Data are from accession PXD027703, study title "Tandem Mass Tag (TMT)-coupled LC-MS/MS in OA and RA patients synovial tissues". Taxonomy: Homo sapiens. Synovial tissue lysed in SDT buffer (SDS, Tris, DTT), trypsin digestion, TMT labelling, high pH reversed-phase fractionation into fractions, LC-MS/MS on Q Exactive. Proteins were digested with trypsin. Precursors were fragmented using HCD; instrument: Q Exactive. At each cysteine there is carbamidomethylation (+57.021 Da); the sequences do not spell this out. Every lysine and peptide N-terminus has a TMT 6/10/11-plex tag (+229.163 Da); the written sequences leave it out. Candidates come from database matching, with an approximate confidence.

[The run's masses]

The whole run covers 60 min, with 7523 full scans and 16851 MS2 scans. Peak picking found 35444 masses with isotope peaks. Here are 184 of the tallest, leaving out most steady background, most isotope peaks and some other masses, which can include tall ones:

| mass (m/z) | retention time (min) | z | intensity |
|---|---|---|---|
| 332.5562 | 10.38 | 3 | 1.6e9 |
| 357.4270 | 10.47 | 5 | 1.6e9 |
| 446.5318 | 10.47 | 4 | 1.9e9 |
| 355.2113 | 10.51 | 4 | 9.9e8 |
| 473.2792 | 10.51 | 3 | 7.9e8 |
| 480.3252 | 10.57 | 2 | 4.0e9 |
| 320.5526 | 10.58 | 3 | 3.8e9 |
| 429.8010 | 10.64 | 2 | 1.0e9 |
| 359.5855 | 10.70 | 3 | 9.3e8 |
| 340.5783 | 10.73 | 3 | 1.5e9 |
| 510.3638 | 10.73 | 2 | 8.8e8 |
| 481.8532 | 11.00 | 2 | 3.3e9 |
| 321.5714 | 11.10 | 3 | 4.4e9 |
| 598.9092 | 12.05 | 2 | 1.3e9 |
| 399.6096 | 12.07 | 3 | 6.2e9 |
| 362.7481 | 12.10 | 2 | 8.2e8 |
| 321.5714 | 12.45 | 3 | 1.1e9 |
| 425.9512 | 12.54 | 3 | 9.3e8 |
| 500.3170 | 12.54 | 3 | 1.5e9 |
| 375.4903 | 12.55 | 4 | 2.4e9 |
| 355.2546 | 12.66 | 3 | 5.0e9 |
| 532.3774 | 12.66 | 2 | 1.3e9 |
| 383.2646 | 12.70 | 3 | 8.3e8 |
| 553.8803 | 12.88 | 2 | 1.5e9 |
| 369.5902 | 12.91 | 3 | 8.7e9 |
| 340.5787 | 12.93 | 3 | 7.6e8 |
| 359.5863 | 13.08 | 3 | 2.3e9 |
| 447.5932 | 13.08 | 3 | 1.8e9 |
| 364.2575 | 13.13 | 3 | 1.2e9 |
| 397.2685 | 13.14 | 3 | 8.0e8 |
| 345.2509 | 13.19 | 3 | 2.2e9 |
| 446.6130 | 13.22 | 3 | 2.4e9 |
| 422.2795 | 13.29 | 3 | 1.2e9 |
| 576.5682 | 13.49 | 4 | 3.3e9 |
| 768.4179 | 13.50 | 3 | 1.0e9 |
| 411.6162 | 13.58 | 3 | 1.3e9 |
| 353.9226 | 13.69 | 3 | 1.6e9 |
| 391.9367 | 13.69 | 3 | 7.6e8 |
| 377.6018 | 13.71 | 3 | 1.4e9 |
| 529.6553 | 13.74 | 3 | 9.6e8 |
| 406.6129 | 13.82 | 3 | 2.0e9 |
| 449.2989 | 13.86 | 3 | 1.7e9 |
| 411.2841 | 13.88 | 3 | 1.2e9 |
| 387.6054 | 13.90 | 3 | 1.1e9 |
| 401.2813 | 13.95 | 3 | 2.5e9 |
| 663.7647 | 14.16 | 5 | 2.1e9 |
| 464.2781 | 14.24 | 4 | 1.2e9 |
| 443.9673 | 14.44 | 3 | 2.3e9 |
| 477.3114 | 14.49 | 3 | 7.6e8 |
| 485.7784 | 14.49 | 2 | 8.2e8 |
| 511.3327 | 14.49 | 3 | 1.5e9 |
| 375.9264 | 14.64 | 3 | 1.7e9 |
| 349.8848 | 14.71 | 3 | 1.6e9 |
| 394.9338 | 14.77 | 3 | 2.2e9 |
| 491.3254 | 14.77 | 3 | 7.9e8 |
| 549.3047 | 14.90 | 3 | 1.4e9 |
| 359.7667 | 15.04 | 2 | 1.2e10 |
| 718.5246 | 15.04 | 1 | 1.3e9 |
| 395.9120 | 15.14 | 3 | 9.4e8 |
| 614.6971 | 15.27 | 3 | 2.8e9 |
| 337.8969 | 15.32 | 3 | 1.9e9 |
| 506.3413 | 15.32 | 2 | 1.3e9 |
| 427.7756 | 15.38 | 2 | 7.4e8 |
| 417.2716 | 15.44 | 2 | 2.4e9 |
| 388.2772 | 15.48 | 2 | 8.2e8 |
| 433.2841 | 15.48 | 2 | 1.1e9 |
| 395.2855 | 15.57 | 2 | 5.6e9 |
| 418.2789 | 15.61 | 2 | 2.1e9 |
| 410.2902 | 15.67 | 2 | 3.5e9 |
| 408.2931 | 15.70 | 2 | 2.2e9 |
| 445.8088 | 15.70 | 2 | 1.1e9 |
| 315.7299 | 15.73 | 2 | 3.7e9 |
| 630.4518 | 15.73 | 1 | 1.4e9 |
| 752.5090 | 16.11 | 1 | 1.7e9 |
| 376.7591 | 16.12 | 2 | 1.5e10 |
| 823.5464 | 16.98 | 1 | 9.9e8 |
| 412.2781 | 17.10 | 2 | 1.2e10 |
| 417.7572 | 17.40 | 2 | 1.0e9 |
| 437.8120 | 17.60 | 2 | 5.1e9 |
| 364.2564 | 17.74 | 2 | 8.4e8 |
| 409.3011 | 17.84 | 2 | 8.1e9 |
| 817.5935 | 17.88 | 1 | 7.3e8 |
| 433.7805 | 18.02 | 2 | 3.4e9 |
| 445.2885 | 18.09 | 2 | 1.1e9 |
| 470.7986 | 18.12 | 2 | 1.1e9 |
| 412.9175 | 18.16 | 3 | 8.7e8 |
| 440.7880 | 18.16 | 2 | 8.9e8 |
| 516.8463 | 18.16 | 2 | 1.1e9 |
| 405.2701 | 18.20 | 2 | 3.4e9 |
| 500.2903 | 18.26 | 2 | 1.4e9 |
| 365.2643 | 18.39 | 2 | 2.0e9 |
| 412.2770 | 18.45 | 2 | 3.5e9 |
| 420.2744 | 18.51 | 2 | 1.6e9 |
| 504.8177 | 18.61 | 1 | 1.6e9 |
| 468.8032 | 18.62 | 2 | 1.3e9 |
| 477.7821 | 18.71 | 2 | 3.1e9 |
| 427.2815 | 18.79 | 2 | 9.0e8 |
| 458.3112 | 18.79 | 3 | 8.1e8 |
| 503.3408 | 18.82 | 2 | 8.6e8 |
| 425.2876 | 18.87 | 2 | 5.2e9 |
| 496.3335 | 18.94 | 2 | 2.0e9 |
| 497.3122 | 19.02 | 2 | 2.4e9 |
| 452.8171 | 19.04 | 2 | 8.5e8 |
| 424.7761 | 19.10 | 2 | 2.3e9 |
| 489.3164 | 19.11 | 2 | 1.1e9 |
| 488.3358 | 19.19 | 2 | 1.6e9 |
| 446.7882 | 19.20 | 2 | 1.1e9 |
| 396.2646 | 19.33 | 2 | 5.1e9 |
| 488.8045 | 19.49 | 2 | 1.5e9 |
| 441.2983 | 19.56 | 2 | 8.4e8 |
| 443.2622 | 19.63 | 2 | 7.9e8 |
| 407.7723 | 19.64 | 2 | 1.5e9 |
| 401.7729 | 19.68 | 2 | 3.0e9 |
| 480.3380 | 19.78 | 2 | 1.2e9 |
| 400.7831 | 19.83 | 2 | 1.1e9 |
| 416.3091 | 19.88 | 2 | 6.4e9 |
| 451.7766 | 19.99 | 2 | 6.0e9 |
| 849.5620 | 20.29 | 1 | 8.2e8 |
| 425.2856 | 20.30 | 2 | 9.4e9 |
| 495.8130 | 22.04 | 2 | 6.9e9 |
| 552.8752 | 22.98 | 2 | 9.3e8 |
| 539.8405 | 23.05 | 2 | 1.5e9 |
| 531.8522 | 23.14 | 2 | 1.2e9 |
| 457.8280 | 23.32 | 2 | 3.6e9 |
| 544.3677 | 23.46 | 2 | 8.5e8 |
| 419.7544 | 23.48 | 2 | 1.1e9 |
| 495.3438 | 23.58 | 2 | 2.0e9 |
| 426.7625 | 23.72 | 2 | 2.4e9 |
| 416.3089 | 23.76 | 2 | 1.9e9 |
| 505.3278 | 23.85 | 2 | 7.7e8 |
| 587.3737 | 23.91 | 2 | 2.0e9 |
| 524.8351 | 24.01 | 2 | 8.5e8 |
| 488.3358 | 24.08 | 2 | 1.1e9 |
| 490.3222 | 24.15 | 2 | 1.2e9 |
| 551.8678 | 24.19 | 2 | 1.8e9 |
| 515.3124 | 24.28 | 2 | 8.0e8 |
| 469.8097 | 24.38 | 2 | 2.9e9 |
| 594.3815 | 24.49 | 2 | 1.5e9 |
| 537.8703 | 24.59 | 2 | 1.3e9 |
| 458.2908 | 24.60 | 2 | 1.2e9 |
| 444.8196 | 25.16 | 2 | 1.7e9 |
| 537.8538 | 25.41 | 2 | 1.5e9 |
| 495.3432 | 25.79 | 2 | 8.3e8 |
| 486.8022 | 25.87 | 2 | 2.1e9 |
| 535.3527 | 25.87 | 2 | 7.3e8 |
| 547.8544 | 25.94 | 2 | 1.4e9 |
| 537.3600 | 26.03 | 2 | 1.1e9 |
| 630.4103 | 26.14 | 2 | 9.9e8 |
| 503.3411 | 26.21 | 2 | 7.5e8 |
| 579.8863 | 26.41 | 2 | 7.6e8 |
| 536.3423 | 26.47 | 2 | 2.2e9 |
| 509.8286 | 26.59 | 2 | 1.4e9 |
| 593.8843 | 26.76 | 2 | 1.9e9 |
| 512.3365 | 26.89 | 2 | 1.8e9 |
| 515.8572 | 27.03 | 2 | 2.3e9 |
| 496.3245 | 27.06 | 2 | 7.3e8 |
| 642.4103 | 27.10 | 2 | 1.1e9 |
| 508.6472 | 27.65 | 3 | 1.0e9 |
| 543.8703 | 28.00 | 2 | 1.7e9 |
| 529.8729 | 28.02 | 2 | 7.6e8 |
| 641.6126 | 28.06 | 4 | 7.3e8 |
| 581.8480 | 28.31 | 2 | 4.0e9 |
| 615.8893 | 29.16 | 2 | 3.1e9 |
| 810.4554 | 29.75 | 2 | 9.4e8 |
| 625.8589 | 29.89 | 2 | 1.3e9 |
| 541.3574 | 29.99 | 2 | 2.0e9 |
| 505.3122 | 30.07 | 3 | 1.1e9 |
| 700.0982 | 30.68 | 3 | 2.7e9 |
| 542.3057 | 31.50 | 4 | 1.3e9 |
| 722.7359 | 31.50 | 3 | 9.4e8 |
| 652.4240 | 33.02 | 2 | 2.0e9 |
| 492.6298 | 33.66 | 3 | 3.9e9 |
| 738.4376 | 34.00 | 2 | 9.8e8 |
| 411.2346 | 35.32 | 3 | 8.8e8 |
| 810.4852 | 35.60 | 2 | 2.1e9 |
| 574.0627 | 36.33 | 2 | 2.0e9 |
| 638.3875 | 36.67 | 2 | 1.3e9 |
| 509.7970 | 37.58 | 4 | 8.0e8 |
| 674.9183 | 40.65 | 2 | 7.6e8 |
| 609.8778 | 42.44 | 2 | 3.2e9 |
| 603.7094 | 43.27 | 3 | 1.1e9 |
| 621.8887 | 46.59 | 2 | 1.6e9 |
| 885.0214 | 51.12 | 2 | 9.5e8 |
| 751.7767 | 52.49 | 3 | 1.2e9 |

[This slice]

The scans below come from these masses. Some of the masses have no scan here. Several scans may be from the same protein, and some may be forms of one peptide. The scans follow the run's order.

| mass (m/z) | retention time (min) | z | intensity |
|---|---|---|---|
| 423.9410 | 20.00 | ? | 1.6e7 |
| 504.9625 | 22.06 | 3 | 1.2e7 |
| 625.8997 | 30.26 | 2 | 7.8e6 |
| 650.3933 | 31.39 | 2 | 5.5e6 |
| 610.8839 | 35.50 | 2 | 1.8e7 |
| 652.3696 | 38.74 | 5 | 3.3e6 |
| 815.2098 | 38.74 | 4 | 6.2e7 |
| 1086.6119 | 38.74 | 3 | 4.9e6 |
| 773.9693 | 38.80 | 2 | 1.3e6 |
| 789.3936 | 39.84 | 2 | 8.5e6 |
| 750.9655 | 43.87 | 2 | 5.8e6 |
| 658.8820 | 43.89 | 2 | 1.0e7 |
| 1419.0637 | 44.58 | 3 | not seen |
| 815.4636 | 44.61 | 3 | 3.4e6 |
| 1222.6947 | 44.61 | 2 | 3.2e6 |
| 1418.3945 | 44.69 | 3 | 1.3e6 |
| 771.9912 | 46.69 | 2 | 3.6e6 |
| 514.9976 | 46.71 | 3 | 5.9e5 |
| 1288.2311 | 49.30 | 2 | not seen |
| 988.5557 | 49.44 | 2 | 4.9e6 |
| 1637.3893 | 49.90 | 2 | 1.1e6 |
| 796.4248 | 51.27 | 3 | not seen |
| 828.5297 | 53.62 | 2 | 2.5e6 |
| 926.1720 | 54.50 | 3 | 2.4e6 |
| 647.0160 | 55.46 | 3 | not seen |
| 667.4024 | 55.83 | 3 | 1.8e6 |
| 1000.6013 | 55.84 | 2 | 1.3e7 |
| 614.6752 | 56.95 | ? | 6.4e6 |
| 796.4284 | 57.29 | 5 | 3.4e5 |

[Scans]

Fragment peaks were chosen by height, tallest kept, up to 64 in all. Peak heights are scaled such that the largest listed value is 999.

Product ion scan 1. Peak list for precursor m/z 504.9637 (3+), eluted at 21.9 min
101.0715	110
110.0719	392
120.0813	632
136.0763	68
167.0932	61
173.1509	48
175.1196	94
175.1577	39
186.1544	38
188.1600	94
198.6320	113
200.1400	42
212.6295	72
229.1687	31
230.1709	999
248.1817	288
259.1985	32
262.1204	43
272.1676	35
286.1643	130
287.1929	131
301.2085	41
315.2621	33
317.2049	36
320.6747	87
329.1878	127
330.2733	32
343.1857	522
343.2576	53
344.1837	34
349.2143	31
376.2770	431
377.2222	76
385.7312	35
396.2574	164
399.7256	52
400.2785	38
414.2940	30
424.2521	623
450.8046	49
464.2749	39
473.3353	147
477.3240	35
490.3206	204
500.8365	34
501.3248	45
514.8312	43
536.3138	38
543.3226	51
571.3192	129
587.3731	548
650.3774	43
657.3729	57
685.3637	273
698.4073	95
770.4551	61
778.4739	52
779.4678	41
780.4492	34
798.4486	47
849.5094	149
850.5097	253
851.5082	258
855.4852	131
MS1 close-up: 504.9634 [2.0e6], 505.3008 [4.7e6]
Rank 1: GHFNIQPNK
Est. probability: 0.99
Protein: NADH-cytochrome b5 reductase 1 (CYB5R1, Q9UHQ9)
Marked peaks:
cleaved tag: 230.1709
imm(F): 120.0813
b2: 424.2521
y3: 587.3731
b4²⁺: 343.1857
y1: 376.2770
imm(H): 110.0719
b4: 685.3637
y2: 490.3206
a2: 396.2574
b1: 287.1929
b3²⁺: 286.1643
b3: 571.3192
imm(Q): 101.0715
y4-NH3: 698.4073
b2²⁺: 212.6295
a5: 770.4551
a4: 657.3729
b5²⁺: 399.7256
a3: 543.3226
b5: 798.4486
internal-FN: 262.1204
a1: 259.1985

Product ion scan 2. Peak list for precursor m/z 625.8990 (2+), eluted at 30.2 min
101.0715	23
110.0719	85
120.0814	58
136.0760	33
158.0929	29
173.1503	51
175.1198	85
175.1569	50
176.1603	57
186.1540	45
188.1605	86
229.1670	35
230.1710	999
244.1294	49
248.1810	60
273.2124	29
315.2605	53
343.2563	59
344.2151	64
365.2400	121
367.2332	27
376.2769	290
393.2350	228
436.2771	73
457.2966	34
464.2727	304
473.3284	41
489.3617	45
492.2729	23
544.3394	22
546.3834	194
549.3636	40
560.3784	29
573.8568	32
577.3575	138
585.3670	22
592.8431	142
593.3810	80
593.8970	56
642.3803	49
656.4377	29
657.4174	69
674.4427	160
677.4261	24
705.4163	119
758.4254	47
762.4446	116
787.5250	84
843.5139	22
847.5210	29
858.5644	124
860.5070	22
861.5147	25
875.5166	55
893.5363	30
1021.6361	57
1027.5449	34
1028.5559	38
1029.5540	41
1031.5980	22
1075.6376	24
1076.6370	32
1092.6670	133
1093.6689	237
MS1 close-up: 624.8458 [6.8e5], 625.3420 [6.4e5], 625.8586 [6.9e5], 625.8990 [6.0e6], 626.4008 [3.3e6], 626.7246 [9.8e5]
Rank 1: YAIQGLK
Est. probability: 0.98
Protein: Matrix metalloproteinase-14 (MMP14, P50281)
Marked peaks:
cleaved tag: 230.1710
b2: 464.2727
y1: 376.2769
b1: 393.2350
y3: 546.3834
y4: 674.4427
b3: 577.3575
y6: 858.5644
a1: 365.2400
b4: 705.4163
b5: 762.4446
y5: 787.5250
a2: 436.2771
y4-NH3: 657.4174
b6: 875.5166
y2: 489.3617
a3: 549.3636
imm(Y): 136.0760
imm(Q): 101.0715

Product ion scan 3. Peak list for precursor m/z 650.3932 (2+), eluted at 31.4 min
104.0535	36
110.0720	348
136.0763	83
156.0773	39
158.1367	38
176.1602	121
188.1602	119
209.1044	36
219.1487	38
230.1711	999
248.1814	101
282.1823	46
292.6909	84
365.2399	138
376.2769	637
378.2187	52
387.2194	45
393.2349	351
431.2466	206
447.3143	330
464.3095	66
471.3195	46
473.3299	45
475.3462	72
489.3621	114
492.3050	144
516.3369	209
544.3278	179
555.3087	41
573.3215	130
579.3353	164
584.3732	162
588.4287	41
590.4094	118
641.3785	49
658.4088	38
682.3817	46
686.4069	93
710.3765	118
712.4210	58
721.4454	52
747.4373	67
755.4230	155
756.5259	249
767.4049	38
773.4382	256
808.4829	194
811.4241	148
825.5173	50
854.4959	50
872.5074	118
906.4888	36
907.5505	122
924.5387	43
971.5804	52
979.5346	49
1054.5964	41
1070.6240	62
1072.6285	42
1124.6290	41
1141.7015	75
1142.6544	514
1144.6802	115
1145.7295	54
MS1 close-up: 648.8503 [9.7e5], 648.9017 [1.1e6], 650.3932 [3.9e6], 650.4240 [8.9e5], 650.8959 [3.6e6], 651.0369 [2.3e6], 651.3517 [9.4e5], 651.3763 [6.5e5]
Rank 1: YVSMTIK
Est. probability: 0.99
Protein: Myomesin-2 (MYOM2, P54296)
Marked peaks:
cleaved tag: 230.1711
y1: 376.2769
b1: 393.2349
y5: 808.4829
b3: 579.3353
b5: 811.4241
b2: 492.3050
a1: 365.2399
y6: 907.5505
b4: 710.3765
y3: 590.4094
y2: 489.3621
imm(Y): 136.0763
a2: 464.3095
y4: 721.4454
a4: 682.3817
imm(M): 104.0535

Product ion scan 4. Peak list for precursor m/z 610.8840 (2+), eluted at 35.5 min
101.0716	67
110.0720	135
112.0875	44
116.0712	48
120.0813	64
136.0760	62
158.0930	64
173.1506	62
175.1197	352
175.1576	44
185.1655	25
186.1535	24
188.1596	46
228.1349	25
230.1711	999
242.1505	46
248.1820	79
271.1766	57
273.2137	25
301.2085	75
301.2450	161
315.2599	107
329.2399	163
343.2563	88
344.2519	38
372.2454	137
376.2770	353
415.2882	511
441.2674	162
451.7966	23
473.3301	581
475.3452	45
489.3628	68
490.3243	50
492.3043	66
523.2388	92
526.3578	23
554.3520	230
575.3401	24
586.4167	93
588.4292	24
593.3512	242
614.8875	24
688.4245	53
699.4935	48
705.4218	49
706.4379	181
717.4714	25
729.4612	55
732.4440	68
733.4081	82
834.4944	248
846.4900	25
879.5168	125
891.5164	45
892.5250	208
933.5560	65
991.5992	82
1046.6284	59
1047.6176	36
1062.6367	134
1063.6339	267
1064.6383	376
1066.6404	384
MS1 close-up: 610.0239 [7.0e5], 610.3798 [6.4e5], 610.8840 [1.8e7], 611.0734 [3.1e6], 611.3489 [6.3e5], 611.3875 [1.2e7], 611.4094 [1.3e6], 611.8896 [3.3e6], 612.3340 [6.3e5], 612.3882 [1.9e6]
Rank 1: VYTIQVLR
Est. probability: 0.99
Protein: Fibronectin (FN1, P02751)
Marked peaks:
cleaved tag: 230.1711
y1: 175.1197
b5: 834.4944
b3: 593.3512
y7: 892.5250
b4: 706.4379
b1: 329.2399
a1: 301.2450
imm(Q): 101.0716
b2: 492.3043
b6: 933.5560
y1-NH3: 158.0930
imm(Y): 136.0760
y2-NH3: 271.1766
y6: 729.4612
b4-H2O: 688.4245
imm(R-NH3): 112.0875
b3-H2O: 575.3401

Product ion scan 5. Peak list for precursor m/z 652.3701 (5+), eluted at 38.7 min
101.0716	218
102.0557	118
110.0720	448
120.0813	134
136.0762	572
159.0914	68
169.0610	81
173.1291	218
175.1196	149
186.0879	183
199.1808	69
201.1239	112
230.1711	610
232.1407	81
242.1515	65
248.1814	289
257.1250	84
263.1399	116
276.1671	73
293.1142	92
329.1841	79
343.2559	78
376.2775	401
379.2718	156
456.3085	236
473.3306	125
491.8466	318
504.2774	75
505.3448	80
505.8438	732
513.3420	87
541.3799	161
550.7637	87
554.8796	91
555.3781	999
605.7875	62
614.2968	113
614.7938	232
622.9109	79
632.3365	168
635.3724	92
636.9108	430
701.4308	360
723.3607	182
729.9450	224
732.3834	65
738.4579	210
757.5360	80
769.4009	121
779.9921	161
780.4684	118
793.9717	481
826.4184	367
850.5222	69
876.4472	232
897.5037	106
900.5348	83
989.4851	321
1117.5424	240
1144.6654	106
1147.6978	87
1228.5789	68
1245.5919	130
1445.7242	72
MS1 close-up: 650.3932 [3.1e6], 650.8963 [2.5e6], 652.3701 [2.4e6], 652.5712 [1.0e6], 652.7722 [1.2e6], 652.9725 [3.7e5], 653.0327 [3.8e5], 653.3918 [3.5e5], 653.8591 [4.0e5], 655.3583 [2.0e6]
Rank 1: GLKPGVVYEGQLISIQQYGHQEVTR
Est. probability: 0.99
Protein: Fibronectin (FN1, P02751)
Marked peaks:
b7²⁺: 555.3781
b6²⁺: 505.8438
cleaved tag: 230.1711
imm(Y): 136.0762
b11²⁺: 793.9717
imm(H): 110.0720
b8²⁺: 636.9108
y7: 826.4184
b9²⁺: 701.4308
y8: 989.4851
y9: 1117.5424
b5²⁺: 456.3085
y10-NH3²⁺: 614.7938
b10²⁺: 729.9450
imm(Q): 101.0716
internal-IS-CO: 173.1291
internal-GQ: 186.0879
y12²⁺: 723.3607
y5: 632.3365
b3²⁺: 379.2718
y1: 175.1196
y10: 1245.5919
y6: 769.4009
imm(E): 102.0557
internal-VY: 263.1399
y10-H2O²⁺: 614.2968
internal-IS: 201.1239
internal-YE: 293.1142
y9-NH3²⁺: 550.7637
internal-QQ: 257.1250
b3: 757.5360
internal-SIQ: 329.1841
y4: 504.2774
y2: 276.1671
y12: 1445.7242
b12²⁺: 850.5222
y10-NH3: 1228.5789
internal-QL: 242.1515

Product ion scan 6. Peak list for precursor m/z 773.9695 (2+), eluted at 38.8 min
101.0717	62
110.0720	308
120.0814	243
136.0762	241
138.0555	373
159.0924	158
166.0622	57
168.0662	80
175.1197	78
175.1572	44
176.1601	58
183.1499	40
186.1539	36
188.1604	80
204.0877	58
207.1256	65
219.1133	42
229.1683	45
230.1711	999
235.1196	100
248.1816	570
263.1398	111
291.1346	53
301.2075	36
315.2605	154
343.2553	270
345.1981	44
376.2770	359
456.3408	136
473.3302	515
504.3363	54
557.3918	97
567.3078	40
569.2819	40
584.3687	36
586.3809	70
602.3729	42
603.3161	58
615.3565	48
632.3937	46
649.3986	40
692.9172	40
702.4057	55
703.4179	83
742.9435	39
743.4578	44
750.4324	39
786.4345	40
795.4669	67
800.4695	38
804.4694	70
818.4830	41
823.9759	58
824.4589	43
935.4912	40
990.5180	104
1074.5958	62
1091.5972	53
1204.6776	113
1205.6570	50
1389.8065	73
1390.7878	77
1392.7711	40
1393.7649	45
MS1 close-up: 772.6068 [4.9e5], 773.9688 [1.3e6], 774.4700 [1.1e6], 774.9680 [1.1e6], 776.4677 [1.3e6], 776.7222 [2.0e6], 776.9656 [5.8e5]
Rank 1: IITWTTEPK
Est. probability: 0.99
Protein: CLIP-associating protein 1 (CLASP1, Q7Z460)
Marked peaks:
cleaved tag: 230.1711
y2: 473.3302
y1: 376.2770
b1: 343.2553
imm(W): 159.0924
a1: 315.2605
b2: 456.3408
y8: 1204.6776
b3: 557.3918
y4: 703.4179
y5: 804.4694
y7: 1091.5972
y3: 602.3729

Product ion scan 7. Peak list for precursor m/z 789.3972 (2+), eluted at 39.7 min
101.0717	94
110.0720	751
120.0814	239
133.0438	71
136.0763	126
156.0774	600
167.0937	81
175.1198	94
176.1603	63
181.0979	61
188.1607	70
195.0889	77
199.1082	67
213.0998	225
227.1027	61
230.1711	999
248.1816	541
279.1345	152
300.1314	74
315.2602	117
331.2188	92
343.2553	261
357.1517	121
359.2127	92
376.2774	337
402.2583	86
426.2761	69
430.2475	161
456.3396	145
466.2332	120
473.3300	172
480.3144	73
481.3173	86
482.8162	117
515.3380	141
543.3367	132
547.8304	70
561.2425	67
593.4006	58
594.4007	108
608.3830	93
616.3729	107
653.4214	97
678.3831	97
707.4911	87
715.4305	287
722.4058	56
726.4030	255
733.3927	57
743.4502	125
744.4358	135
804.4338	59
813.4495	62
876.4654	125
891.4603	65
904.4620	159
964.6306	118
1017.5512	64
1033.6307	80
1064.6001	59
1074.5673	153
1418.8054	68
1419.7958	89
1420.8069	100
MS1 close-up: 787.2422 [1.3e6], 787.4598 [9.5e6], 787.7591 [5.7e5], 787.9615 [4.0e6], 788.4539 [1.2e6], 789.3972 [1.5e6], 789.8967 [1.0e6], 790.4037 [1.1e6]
Rank 1: LLCQCLGFGSGH
Est. probability: 0.99
Protein: Fibronectin (FN1, P02751)
Marked peaks:
cleaved tag: 230.1711
imm(H): 110.0720
y1: 156.0774
b1: 343.2553
imm(F): 120.0814
y2: 213.0998
b5: 904.4620
b7: 1074.5673
b2: 456.3396
b4: 744.4358
a5: 876.4654
y4: 357.1517
a1: 315.2602
b3: 616.3729
imm(Q): 101.0717
y2-H2O: 195.0889
y3: 300.1314
imm(C(cam)): 133.0438
y6: 561.2425
b6: 1017.5512

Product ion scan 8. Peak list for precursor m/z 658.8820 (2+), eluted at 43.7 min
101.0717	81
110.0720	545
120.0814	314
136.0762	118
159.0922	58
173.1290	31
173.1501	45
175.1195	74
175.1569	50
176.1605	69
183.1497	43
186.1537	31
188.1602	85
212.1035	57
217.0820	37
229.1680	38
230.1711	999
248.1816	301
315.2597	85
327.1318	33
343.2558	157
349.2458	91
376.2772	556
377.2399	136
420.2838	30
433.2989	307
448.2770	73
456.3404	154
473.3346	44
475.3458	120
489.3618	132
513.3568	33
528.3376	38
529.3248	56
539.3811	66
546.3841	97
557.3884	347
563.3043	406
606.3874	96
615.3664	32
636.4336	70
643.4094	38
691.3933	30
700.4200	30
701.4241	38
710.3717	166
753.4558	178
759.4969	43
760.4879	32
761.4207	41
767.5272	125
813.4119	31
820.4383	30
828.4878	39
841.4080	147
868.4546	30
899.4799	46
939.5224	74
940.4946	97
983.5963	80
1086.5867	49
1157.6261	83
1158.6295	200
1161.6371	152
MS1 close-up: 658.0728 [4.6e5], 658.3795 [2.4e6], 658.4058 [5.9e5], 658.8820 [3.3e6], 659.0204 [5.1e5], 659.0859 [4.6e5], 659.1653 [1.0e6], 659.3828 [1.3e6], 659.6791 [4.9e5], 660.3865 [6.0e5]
Rank 1: unassigned
Seems to contain ions of: ILTPLTDQTVNLGK, 3+, precursor 657.74. Ions: y1 376.2772, y2 433.2989, b2 456.3404, y3 546.3841, b3 557.3884, y5 759.4969, b5 767.5272, b7 983.5963

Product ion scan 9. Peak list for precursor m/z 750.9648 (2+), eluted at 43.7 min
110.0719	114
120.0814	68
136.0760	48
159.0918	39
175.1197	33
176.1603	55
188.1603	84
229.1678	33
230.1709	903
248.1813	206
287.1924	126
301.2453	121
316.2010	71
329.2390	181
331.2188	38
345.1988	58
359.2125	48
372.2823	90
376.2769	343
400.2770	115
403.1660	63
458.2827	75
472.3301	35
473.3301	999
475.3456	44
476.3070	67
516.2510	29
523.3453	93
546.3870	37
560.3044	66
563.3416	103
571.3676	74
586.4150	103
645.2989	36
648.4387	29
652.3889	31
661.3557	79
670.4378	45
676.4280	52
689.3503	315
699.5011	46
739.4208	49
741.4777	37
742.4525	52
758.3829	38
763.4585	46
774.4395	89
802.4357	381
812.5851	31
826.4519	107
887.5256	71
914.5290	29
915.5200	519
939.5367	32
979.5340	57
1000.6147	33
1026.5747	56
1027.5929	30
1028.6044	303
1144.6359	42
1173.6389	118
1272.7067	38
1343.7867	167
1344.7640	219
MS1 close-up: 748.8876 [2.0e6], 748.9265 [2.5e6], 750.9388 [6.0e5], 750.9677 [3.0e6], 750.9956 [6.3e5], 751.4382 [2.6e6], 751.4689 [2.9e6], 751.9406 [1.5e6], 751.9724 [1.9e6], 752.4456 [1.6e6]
Rank 1: GICELLIPK
Est. probability: 0.99
Protein: Myomesin-2 (MYOM2, P54296)
Marked peaks:
y2: 473.3301
cleaved tag: 230.1709
b6: 915.5200
b5: 802.4357
y1: 376.2769
b4: 689.3503
b7: 1028.6044
b1: 287.1924
b2: 400.2770
y3: 586.4150
a2: 372.2823
a5: 774.4395
a4: 661.3557
a6: 887.5256
b3: 560.3044
internal-ICE: 403.1660
prec-NH3²⁺: 742.4525
y4: 699.5011
a7: 1000.6147
y5: 812.5851
internal-ICEL: 516.2510
Probable co-eluting peptide: VFSLSSEFK, 2+, precursor 751.44. Ions: b2 476.3070, y2 523.3453, b3 563.3416, y3 652.3889, b4 676.4280, y4 739.4208, b5 763.4585, y5 826.4519, y6 939.5367, b7 979.5340, y7 1026.5747, y8 1173.6389

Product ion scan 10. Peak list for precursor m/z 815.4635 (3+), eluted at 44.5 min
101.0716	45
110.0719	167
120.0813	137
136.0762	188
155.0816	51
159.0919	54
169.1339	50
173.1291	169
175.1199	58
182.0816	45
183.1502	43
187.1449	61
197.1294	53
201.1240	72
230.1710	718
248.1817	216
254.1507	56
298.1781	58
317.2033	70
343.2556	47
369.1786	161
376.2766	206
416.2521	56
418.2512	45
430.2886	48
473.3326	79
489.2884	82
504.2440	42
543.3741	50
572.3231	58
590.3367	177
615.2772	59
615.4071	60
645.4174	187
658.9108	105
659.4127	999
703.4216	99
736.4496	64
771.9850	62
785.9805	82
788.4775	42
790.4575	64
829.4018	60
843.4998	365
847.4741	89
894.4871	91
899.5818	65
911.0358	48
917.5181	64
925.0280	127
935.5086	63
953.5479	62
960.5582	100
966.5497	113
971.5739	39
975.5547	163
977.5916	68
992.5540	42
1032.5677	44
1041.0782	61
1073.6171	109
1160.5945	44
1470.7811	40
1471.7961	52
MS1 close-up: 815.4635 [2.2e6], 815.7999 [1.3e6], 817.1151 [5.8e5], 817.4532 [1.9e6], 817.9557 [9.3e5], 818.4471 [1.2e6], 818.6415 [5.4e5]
Rank 1: STATISGLKPGVDYTITVY
Est. probability: 0.99
Protein: Fibronectin (FN1, P02751)
Marked peaks:
b9²⁺: 659.4127
cleaved tag: 230.1710
b13²⁺: 843.4998
imm(Y): 136.0762
b4: 590.3367
internal-IS-CO: 173.1291
b15²⁺: 975.5547
internal-PGVD: 369.1786
b14²⁺: 925.0280
b15-H2O²⁺: 966.5497
b17-H2O²⁺: 1073.6171
b8: 960.5582
b5: 703.4216
b7: 847.4741
b12²⁺: 785.9805
b3: 489.2884
internal-IS: 201.1240
b1: 317.2033
b6: 790.4575
b11²⁺: 736.4496
internal-SGLK: 615.4071
b4-H2O: 572.3231
internal-PGV: 254.1507
internal-PG: 155.0816
y1: 182.0816
b2: 418.2512

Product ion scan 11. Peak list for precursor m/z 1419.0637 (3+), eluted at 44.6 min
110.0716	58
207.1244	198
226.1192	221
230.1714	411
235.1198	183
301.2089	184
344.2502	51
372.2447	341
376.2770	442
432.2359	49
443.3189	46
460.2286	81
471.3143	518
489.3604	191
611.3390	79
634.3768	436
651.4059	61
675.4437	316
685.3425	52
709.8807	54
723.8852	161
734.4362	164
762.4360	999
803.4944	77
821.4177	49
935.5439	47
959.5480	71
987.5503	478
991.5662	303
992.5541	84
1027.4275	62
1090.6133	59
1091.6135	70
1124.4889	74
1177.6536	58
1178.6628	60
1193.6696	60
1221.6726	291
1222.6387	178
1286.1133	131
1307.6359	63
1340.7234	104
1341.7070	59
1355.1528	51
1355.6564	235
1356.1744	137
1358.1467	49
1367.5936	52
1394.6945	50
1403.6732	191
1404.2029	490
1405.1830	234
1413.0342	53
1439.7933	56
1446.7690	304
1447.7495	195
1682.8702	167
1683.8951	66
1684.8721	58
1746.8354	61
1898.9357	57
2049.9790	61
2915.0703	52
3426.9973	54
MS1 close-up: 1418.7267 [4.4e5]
Rank 1: AAVYQPQPHPQPPPYGHCVTDSGVVYSVGMQWLK at M+3
Est. probability: 0.90
Close rivals: AAVYQPQPHPQ[+0.9840]PPPYGHCVTDSGVVYSVGMQWLK at M+2 [0.10]
Protein: Fibronectin (FN1, P02751)
Marked peaks for the first candidate:
b5: 762.4360
b3: 471.3143
b7: 987.5503
y1: 376.2770
b4: 634.3768
cleaved tag: 230.1714
b2: 372.2447
y3: 675.4437
b11: 1446.7690
y6: 991.5662
b9: 1221.6726
y22²⁺ isotope: 1355.6564
internal-QP: 226.1192
internal-PH-CO: 207.1244
y23²⁺: 1403.6732
y2: 489.3604
b1: 301.2089
internal-PH: 235.1198
a5: 734.4362
b11²⁺: 723.8852
y9: 1340.7234
internal-PQPH: 460.2286
b9²⁺: 611.3390
y4: 803.4944
a7: 959.5480
y7 isotope: 1091.6135
y8 isotope: 1178.6628
a9: 1193.6696
y7: 1090.6133
imm(H): 110.0716
y8: 1177.6536
y10: 1439.7933
internal-PQPHPQ: 685.3425
y22²⁺: 1355.1528
a2: 344.2502
y23-H2O²⁺: 1394.6945
a3: 443.3189

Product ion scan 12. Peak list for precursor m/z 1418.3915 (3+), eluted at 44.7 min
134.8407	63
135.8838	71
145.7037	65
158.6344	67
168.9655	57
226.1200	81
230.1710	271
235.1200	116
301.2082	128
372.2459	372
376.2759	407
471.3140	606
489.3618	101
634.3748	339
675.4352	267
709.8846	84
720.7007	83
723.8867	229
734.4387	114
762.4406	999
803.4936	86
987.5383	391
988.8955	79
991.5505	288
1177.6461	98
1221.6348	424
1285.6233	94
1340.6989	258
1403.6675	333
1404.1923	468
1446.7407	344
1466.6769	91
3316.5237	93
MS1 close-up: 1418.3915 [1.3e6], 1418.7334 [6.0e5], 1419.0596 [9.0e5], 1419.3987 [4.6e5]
Rank 1: AAVYQPQPHPQPPPYGHCVTDSGVVYSVGMQWLK at M+1
Est. probability: 0.90
Protein: Fibronectin (FN1, P02751)
Marked peaks:
b5: 762.4406
b3: 471.3140
b9: 1221.6348
y1: 376.2759
b7: 987.5383
b2: 372.2459
b11: 1446.7407
b4: 634.3748
y6: 991.5505
cleaved tag: 230.1710
y3: 675.4352
y9: 1340.6989
b11²⁺: 723.8867
b1: 301.2082
internal-PH: 235.1200
a5: 734.4387
y2: 489.3618
y8: 1177.6461
b21²⁺: 1285.6233
y4: 803.4936
internal-QP: 226.1200

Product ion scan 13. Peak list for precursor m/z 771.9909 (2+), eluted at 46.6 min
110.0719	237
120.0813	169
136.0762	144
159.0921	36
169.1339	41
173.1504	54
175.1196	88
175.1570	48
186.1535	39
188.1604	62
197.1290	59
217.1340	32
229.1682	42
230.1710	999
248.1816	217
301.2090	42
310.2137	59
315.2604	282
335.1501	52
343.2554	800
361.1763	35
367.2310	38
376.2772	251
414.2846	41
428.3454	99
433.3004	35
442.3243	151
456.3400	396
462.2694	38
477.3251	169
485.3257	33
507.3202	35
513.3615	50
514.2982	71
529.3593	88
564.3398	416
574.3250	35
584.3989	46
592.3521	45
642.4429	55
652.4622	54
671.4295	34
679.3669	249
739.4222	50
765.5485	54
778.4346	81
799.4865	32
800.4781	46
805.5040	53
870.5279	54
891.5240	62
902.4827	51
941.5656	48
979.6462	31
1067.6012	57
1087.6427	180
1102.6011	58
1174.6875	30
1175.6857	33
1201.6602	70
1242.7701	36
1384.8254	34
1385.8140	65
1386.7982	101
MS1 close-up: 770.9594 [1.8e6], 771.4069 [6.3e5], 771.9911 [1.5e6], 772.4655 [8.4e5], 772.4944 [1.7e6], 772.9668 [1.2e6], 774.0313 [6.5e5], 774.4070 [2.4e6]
Rank 1: LIPVLVN[+0.9840]GMK
Est. probability: 0.99
Protein: Transportin-1 (TNPO1, Q92973)
Marked peaks:
cleaved tag: 230.1710
b1: 343.2554
y3: 564.3398
b2: 456.3400
a1: 315.2604
y1: 376.2772
y4: 679.3669
y8: 1087.6427
a2: 428.3454
y5: 778.4346
y6: 891.5240
internal-IPV: 310.2137
internal-PV: 197.1290
b5: 765.5485
b4: 652.4622
y9-NH3²⁺: 592.3521
internal-PV-CO: 169.1339
y2: 507.3202
b7: 979.6462

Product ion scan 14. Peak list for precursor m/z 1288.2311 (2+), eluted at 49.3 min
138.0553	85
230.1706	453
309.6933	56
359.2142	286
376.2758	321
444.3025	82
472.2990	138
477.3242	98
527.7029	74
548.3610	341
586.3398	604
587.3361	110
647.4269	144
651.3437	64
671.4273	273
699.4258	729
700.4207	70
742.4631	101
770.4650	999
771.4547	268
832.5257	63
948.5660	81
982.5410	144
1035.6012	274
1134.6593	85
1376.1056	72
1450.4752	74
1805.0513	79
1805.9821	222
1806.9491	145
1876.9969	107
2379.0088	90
Rank 1: EINLAPDSSSVVVSGLMVATK
Est. probability: 0.99
Protein: Fibronectin (FN1, P02751)
Marked peaks:
b5: 770.4650
b4: 699.4258
b3: 586.3398
cleaved tag: 230.1706
y3: 548.3610
y1: 376.2758
b1: 359.2142
y8: 1035.6012
a4: 671.4273
y16: 1805.9821
b7: 982.5410
y4: 647.4269
b2: 472.2990
y17: 1876.9969
a5: 742.4631
y2: 477.3242
y9: 1134.6593
a2: 444.3025
y7: 948.5660

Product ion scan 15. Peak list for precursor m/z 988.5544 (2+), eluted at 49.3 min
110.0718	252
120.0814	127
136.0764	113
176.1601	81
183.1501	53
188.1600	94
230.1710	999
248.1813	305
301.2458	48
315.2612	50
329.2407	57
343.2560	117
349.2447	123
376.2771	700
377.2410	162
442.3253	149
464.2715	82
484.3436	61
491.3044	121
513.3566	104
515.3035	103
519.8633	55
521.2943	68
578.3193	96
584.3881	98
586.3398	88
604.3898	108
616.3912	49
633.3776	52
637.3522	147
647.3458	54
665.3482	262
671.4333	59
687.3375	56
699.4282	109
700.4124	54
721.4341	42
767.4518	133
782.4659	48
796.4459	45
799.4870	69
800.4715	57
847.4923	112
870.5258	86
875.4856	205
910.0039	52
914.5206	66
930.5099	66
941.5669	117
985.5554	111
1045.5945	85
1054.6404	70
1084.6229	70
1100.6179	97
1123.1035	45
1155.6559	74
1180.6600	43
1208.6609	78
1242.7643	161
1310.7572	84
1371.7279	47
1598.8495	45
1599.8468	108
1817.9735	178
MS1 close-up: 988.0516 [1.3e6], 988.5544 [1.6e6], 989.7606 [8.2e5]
Rank 1: FSGGSPILGYYLDK at M+1
Est. probability: 0.99
Protein: Myomesin-2 (MYOM2, P54296)
Marked peaks:
cleaved tag: 230.1710
y1: 376.2771
b5: 665.3482
b7: 875.4856
b1: 377.2410
a5: 637.3522
y4: 767.4518
imm(F): 120.0814
a1: 349.2447
y2: 491.3044
imm(Y): 136.0764
a7: 847.4923
b13: 1599.8468
y3: 604.3898
y7: 1100.6179
b4: 578.3193
b9: 1045.5945
y9: 1310.7572
b2: 464.2715
b10: 1208.6609
b3: 521.2943
y5: 930.5099
b5-H2O: 647.3458
b11: 1371.7279
y13: 1598.8495
a10: 1180.6600

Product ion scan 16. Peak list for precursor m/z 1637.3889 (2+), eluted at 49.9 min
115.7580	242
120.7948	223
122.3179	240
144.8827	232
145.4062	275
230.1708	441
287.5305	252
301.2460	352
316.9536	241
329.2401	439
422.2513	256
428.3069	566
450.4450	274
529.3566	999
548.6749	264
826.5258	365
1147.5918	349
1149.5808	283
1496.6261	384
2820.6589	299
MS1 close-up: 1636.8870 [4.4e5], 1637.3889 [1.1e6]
Rank 1: VVTPLSPPTNLHLEANPDTGVLTVSWER at M+2
Est. probability: 0.60
Close rivals: anything else [0.40]
Protein: Fibronectin (FN1, P02751), if the peptide is right
Marked peaks:
b3: 529.3566
b2: 428.3069
cleaved tag: 230.1708
b1: 329.2401
b6: 826.5258
a1: 301.2460

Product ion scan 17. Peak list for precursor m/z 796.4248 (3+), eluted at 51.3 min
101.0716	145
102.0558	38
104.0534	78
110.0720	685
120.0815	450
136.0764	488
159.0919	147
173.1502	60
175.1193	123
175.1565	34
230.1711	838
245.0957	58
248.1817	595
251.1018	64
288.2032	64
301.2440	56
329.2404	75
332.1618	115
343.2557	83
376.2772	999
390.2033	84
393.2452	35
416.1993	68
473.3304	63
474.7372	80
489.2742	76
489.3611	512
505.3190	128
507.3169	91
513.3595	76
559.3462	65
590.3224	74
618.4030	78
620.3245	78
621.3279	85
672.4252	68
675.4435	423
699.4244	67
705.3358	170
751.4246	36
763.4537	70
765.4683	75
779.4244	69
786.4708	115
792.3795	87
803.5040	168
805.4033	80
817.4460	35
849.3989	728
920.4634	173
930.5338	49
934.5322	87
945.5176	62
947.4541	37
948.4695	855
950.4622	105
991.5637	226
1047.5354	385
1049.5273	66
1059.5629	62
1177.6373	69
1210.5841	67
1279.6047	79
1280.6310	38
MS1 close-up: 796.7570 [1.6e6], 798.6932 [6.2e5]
Rank 1: CVTDSGVVYSVGMQWLK
Est. probability: 0.99
Protein: Fibronectin (FN1, P02751)
Marked peaks:
y1: 376.2772
b7: 948.4695
cleaved tag: 230.1711
b6: 849.3989
y2: 489.3611
imm(Y): 136.0764
y3: 675.4435
b8: 1047.5354
y6: 991.5637
b4: 705.3358
y4: 803.5040
imm(W): 159.0919
imm(Q): 101.0716
y4-NH3: 786.4708
b5: 792.3795
y5: 934.5322
b1: 390.2033
b10-H2O: 1279.6047
imm(M): 104.0534
b2: 489.2742
b3: 590.3224
internal-VGMQ: 416.1993
b9: 1210.5841
internal-YS: 251.1018

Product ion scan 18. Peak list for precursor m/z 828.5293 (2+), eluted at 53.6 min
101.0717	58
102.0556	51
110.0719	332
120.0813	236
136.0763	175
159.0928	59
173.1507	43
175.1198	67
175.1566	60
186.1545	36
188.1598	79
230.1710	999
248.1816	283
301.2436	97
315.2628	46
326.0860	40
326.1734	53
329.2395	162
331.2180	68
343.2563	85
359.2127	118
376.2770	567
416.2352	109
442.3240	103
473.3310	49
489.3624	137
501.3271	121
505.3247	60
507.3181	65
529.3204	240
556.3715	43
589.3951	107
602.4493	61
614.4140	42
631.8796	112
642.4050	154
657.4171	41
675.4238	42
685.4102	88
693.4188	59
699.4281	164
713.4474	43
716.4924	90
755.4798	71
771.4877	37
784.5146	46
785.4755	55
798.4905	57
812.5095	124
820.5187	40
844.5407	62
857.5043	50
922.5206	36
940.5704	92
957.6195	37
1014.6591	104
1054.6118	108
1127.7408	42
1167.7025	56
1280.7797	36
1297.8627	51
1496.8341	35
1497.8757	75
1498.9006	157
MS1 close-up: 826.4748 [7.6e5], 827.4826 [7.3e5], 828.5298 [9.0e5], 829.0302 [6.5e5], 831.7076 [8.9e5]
Rank 1: EGLLGLQNLLK
Est. probability: 0.99
Protein: CLIP-associating protein 1 (CLASP1, Q7Z460) (or a close relative)
Marked peaks:
cleaved tag: 230.1710
y1: 376.2770
b3: 529.3204
b5: 699.4281
b4: 642.4050
y2: 489.3624
b6: 812.5095
a3: 501.3271
b1: 359.2127
b2: 416.2352
b8: 1054.6118
y7: 1014.6591
b7: 940.5704
y4: 716.4924
a1: 331.2180
y5: 844.5407
y3: 602.4493
imm(Q): 101.0717
b9: 1167.7025
imm(E): 102.0556
y10: 1297.8627
a6: 784.5146
y8: 1127.7408
a4: 614.4140
b10: 1280.7797

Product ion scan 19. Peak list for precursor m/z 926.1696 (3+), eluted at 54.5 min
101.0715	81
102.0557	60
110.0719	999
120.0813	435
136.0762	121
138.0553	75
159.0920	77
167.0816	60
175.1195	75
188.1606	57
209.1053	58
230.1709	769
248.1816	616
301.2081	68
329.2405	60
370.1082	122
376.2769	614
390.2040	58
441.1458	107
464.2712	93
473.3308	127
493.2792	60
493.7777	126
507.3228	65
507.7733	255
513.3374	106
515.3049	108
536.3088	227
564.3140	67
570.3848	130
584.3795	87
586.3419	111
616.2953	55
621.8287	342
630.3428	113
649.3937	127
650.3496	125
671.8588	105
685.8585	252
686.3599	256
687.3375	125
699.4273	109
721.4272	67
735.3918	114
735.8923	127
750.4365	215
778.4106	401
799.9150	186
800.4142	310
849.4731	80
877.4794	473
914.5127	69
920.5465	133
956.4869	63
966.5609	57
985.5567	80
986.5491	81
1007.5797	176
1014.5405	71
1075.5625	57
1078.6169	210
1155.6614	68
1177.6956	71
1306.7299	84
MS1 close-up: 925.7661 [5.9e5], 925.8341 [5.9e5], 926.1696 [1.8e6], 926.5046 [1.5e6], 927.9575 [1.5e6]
Rank 1: AYWQVHLDQVEVASGLTLCK at M+1
Est. probability: 0.90
Protein: Cathepsin D (CTSD, P07339)
Marked peaks:
imm(H): 110.0719
cleaved tag: 230.1709
y1: 376.2769
b5: 877.4794
b4: 778.4106
b8²⁺: 621.8287
b11²⁺ isotope: 800.4142
b9²⁺ isotope: 686.3599
b6²⁺: 507.7733
b9²⁺: 685.8585
y2: 536.3088
y4: 750.4365
y8: 1078.6169
b11²⁺: 799.9150
y7: 1007.5797
y6: 920.5465
y3: 649.3937
b10²⁺ isotope: 735.8923
b3: 650.3496
imm(Y): 136.0762
b10²⁺: 735.3918
b2: 464.2712
y10: 1306.7299
imm(Q): 101.0715
a6: 986.5491
imm(W): 159.0920
b6: 1014.5405
y9: 1177.6956
b1: 301.2081
b7²⁺: 564.3140
imm(E): 102.0557

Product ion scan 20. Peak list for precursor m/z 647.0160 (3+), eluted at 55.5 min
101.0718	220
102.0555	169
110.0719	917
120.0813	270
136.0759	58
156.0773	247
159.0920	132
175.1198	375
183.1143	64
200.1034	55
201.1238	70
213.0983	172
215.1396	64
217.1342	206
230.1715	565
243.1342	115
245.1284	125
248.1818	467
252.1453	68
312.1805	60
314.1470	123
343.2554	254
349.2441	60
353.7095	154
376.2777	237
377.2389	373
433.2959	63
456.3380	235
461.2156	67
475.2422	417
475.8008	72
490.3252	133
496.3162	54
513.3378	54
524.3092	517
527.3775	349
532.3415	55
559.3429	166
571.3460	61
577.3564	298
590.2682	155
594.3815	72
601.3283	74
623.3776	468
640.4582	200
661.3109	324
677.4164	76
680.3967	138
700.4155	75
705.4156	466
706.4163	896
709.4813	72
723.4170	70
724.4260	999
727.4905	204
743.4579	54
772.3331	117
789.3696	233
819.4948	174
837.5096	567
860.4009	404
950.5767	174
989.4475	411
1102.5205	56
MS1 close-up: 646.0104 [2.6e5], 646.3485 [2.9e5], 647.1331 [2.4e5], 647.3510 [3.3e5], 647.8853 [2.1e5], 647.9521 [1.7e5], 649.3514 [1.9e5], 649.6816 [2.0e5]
Rank 1: FFVTLLEAQADYHR
Est. probability: 0.99
Protein: Rho GTPase-activating protein 17 (ARHGAP17, Q68EM7)
Marked peaks:
b4: 724.4260
imm(H): 110.0719
b4-H2O: 706.4163
b5: 837.5096
cleaved tag: 230.1715
b2: 524.3092
b3: 623.3776
y3: 475.2422
y8: 989.4475
y7: 860.4009
y1: 175.1198
b1: 377.2389
y5: 661.3109
imm(F): 120.0813
y6: 789.3696
imm(Q): 101.0718
b5-H2O: 819.4948
imm(E): 102.0555
y4: 590.2682
y6-NH3: 772.3331
internal-LE: 243.1342
internal-VT: 201.1238
internal-VT-H2O: 183.1143
internal-TL: 215.1396
a1: 349.2441
y2: 312.1805
imm(Y): 136.0759
y9: 1102.5205
internal-AQ: 200.1034
a2: 496.3162

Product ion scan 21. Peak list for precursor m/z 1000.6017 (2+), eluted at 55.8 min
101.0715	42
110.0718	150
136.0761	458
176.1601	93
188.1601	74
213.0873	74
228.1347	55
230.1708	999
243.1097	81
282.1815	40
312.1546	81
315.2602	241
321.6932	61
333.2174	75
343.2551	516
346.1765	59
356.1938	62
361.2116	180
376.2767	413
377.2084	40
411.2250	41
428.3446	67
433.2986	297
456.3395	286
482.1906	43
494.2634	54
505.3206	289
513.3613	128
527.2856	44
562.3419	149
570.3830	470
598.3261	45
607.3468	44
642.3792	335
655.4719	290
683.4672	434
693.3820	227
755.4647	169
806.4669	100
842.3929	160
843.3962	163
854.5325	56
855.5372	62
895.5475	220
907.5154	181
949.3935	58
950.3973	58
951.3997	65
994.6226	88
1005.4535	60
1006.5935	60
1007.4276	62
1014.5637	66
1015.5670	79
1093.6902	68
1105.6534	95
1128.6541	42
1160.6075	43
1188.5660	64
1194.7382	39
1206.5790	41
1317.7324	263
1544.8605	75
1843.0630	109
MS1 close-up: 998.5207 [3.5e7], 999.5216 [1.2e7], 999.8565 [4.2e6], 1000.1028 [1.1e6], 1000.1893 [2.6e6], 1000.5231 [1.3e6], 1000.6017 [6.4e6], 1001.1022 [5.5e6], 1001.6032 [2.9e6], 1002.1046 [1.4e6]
Rank 1: LIGGLPDVVTIMEGK
Est. probability: 0.99
Protein: Myomesin-2 (MYOM2, P54296)
Marked peaks:
cleaved tag: 230.1708
b1: 343.2551
b4: 570.3830
b5: 683.4672
y1: 376.2767
y2: 433.2986
a5: 655.4719
b2: 456.3395
y10: 1317.7324
a1: 315.2602
y4: 693.3820
b7: 895.5475
y6: 907.5154
y3: 562.3419
b3: 513.3613
y5: 806.4669
y8: 1105.6534
b8: 994.6226
internal-PDV: 312.1546
y13: 1544.8605
internal-PD: 213.0873
b9: 1093.6902
a2: 428.3446
internal-IGG: 228.1347
internal-PDVV: 411.2250
b10: 1194.7382

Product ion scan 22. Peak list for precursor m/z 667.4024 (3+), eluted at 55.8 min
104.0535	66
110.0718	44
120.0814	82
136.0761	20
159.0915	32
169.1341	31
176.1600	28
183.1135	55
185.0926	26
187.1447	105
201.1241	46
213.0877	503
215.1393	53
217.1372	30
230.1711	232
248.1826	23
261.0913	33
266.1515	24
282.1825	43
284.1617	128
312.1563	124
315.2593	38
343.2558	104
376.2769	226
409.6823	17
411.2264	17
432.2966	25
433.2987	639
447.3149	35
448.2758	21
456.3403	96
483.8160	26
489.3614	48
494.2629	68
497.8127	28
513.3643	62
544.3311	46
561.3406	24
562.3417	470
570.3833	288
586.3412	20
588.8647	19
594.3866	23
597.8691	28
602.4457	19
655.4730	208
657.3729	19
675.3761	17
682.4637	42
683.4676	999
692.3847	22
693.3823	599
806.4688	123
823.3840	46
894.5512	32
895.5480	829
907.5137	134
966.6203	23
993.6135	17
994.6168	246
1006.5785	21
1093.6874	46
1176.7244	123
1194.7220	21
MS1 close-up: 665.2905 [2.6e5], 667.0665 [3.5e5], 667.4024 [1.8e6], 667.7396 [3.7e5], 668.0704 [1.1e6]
Same neutral mass as scan 21, in a different charge state and at about the same time. The peaks in common include that scan's b8, b9, y1, y2, y3, y4, y5 and y6.
Rank 1: LIGGLPDVVTIMEGK
Est. probability: 0.99
Protein: Myomesin-2 (MYOM2, P54296)
Marked peaks:
b5: 683.4676
b7: 895.5480
y2: 433.2987
y4: 693.3823
internal-PD: 213.0877
y3: 562.3417
b4: 570.3833
b8: 994.6168
cleaved tag: 230.1711
y1: 376.2769
a5: 655.4730
y6: 907.5137
internal-PDV: 312.1563
y5: 806.4688
b10-H2O: 1176.7244
internal-TI-CO: 187.1447
b1: 343.2558
b2: 456.3403
imm(M): 104.0535
b3: 513.3643
internal-VT-H2O: 183.1135
internal-TI: 215.1393
y3-H2O: 544.3311
b9: 1093.6874
internal-VT: 201.1241
a1: 315.2593
internal-ME: 261.0913
internal-PD-CO: 185.0926
a8: 966.6203
y7: 1006.5785
y4-H2O: 675.3761
internal-PDVV: 411.2264

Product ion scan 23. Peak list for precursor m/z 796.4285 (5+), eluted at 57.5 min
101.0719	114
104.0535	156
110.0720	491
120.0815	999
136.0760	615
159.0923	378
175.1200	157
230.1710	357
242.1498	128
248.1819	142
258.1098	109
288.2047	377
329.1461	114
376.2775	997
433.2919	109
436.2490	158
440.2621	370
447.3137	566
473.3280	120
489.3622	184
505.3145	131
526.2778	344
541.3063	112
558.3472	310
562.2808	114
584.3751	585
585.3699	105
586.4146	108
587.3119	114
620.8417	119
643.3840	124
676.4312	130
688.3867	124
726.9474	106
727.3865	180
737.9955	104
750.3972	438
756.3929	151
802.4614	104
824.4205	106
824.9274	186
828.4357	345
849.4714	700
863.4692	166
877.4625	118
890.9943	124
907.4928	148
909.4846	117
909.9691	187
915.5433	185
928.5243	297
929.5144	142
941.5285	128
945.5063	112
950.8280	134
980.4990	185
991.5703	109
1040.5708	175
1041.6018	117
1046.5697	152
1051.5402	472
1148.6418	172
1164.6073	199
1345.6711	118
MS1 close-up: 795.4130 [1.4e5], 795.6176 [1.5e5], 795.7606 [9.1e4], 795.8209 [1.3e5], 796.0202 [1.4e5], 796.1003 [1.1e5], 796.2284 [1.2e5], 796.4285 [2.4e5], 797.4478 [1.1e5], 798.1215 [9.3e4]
Rank 1: ATGVFTTLQPGSSIPPYNTEVTETTIVITWTPAPR at M+3
Est. probability: 0.80
Close rivals: ATGVFTTLQPGSSIPPYN[+0.9840]TEVTETTIVITWTPAPR at M+2 [0.10]
Protein: Fibronectin (FN1, P02751)
Marked peaks for the first candidate:
imm(F): 120.0815
imm(Y): 136.0760
imm(W): 159.0923
y4: 440.2621
cleaved tag: 230.1710
y7: 828.4357
b4: 558.3472
y6: 727.3865
y9: 1040.5708
b9: 1148.6418
y1: 175.1200
b7: 907.4928
y8: 941.5285
imm(Q): 101.0719
internal-PGSS: 329.1461
y5: 541.3063

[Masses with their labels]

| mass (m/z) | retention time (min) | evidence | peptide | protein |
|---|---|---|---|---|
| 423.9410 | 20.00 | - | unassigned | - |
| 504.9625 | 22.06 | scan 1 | GHFNIQPNK | CYB5R1 |
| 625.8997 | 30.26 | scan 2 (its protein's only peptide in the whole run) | YAIQGLK | MMP14 (rests on one peptide) |
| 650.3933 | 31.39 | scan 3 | YVSMTIK | MYOM2 |
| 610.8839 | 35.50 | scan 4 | VYTIQVLR | FN1 |
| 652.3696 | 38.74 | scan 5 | GLKPGVVYEGQLISIQQYGHQEVTR | FN1 |
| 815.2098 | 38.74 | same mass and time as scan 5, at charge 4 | GLKPGVVYEGQLISIQQYGHQEVTR | FN1 |
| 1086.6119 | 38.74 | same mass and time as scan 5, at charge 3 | GLKPGVVYEGQLISIQQYGHQEVTR | FN1 |
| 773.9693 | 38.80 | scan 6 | IITWTTEPK | CLASP1 |
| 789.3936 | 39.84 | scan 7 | LLCQCLGFGSGH | FN1 |
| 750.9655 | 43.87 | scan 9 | GICELLIPK | MYOM2 |
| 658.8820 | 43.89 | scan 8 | unassigned | - |
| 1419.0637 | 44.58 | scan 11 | AAVYQPQPHPQPPPYGHCVTDSGVVYSVGMQWLK at M+3 | FN1 |
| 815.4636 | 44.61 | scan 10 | STATISGLKPGVDYTITVY | FN1 |
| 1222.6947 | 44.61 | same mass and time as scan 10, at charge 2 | STATISGLKPGVDYTITVY | FN1 |
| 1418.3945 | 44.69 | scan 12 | AAVYQPQPHPQPPPYGHCVTDSGVVYSVGMQWLK at M+1 | FN1 |
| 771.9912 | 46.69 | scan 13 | LIPVLVN[+0.9840]GMK | TNPO1 |
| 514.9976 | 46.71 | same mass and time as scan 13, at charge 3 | LIPVLVN[+0.9840]GMK | TNPO1 |
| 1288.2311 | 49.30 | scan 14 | EINLAPDSSSVVVSGLMVATK | FN1 |
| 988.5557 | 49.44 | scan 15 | FSGGSPILGYYLDK at M+1 | MYOM2 |
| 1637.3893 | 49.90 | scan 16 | VVTPLSPPTNLHLEANPDTGVLTVSWER at M+2 (uncertain) | FN1, if the peptide is right |
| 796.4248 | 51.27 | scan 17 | CVTDSGVVYSVGMQWLK | FN1 |
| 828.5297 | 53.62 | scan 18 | EGLLGLQNLLK | CLASP1 (or a close relative) |
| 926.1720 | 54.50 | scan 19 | AYWQVHLDQVEVASGLTLCK at M+1 | CTSD |
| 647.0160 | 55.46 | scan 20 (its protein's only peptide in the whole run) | FFVTLLEAQADYHR | ARHGAP17 (rests on one peptide) |
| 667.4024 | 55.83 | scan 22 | LIGGLPDVVTIMEGK | MYOM2 |
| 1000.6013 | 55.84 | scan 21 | LIGGLPDVVTIMEGK | MYOM2 |
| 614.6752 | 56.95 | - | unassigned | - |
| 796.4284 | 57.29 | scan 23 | ATGVFTTLQPGSSIPPYNTEVTETTIVITWTPAPR at M+3 (uncertain) | FN1 |

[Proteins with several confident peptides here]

- Scans 3, 9, 15, 21 and 22: 4 peptides of Myomesin-2 (MYOM2, P54296). These scans cover residues 736-749, 1181-1189, 1346-1360 and 1400-1406 of its 1465 residues.
- Scans 4, 5, 7, 10, 11, 12, 14, 17 and 23: 8 peptides of Fibronectin (FN1, P02751). These scans cover residues 291-324, 670-694, 1078-1112, 1150-1157, 1592-1610, 1858-1878 and 2322-2333 of its 2477 residues. Scan 16 may belong here too.
- Scans 6 and 18: 2 peptides of CLIP-associating protein 1 (CLASP1, Q7Z460). These scans cover residues 874-884 and 1027-1035 of its 1538 residues. 1 of the peptides could also come from a close relative.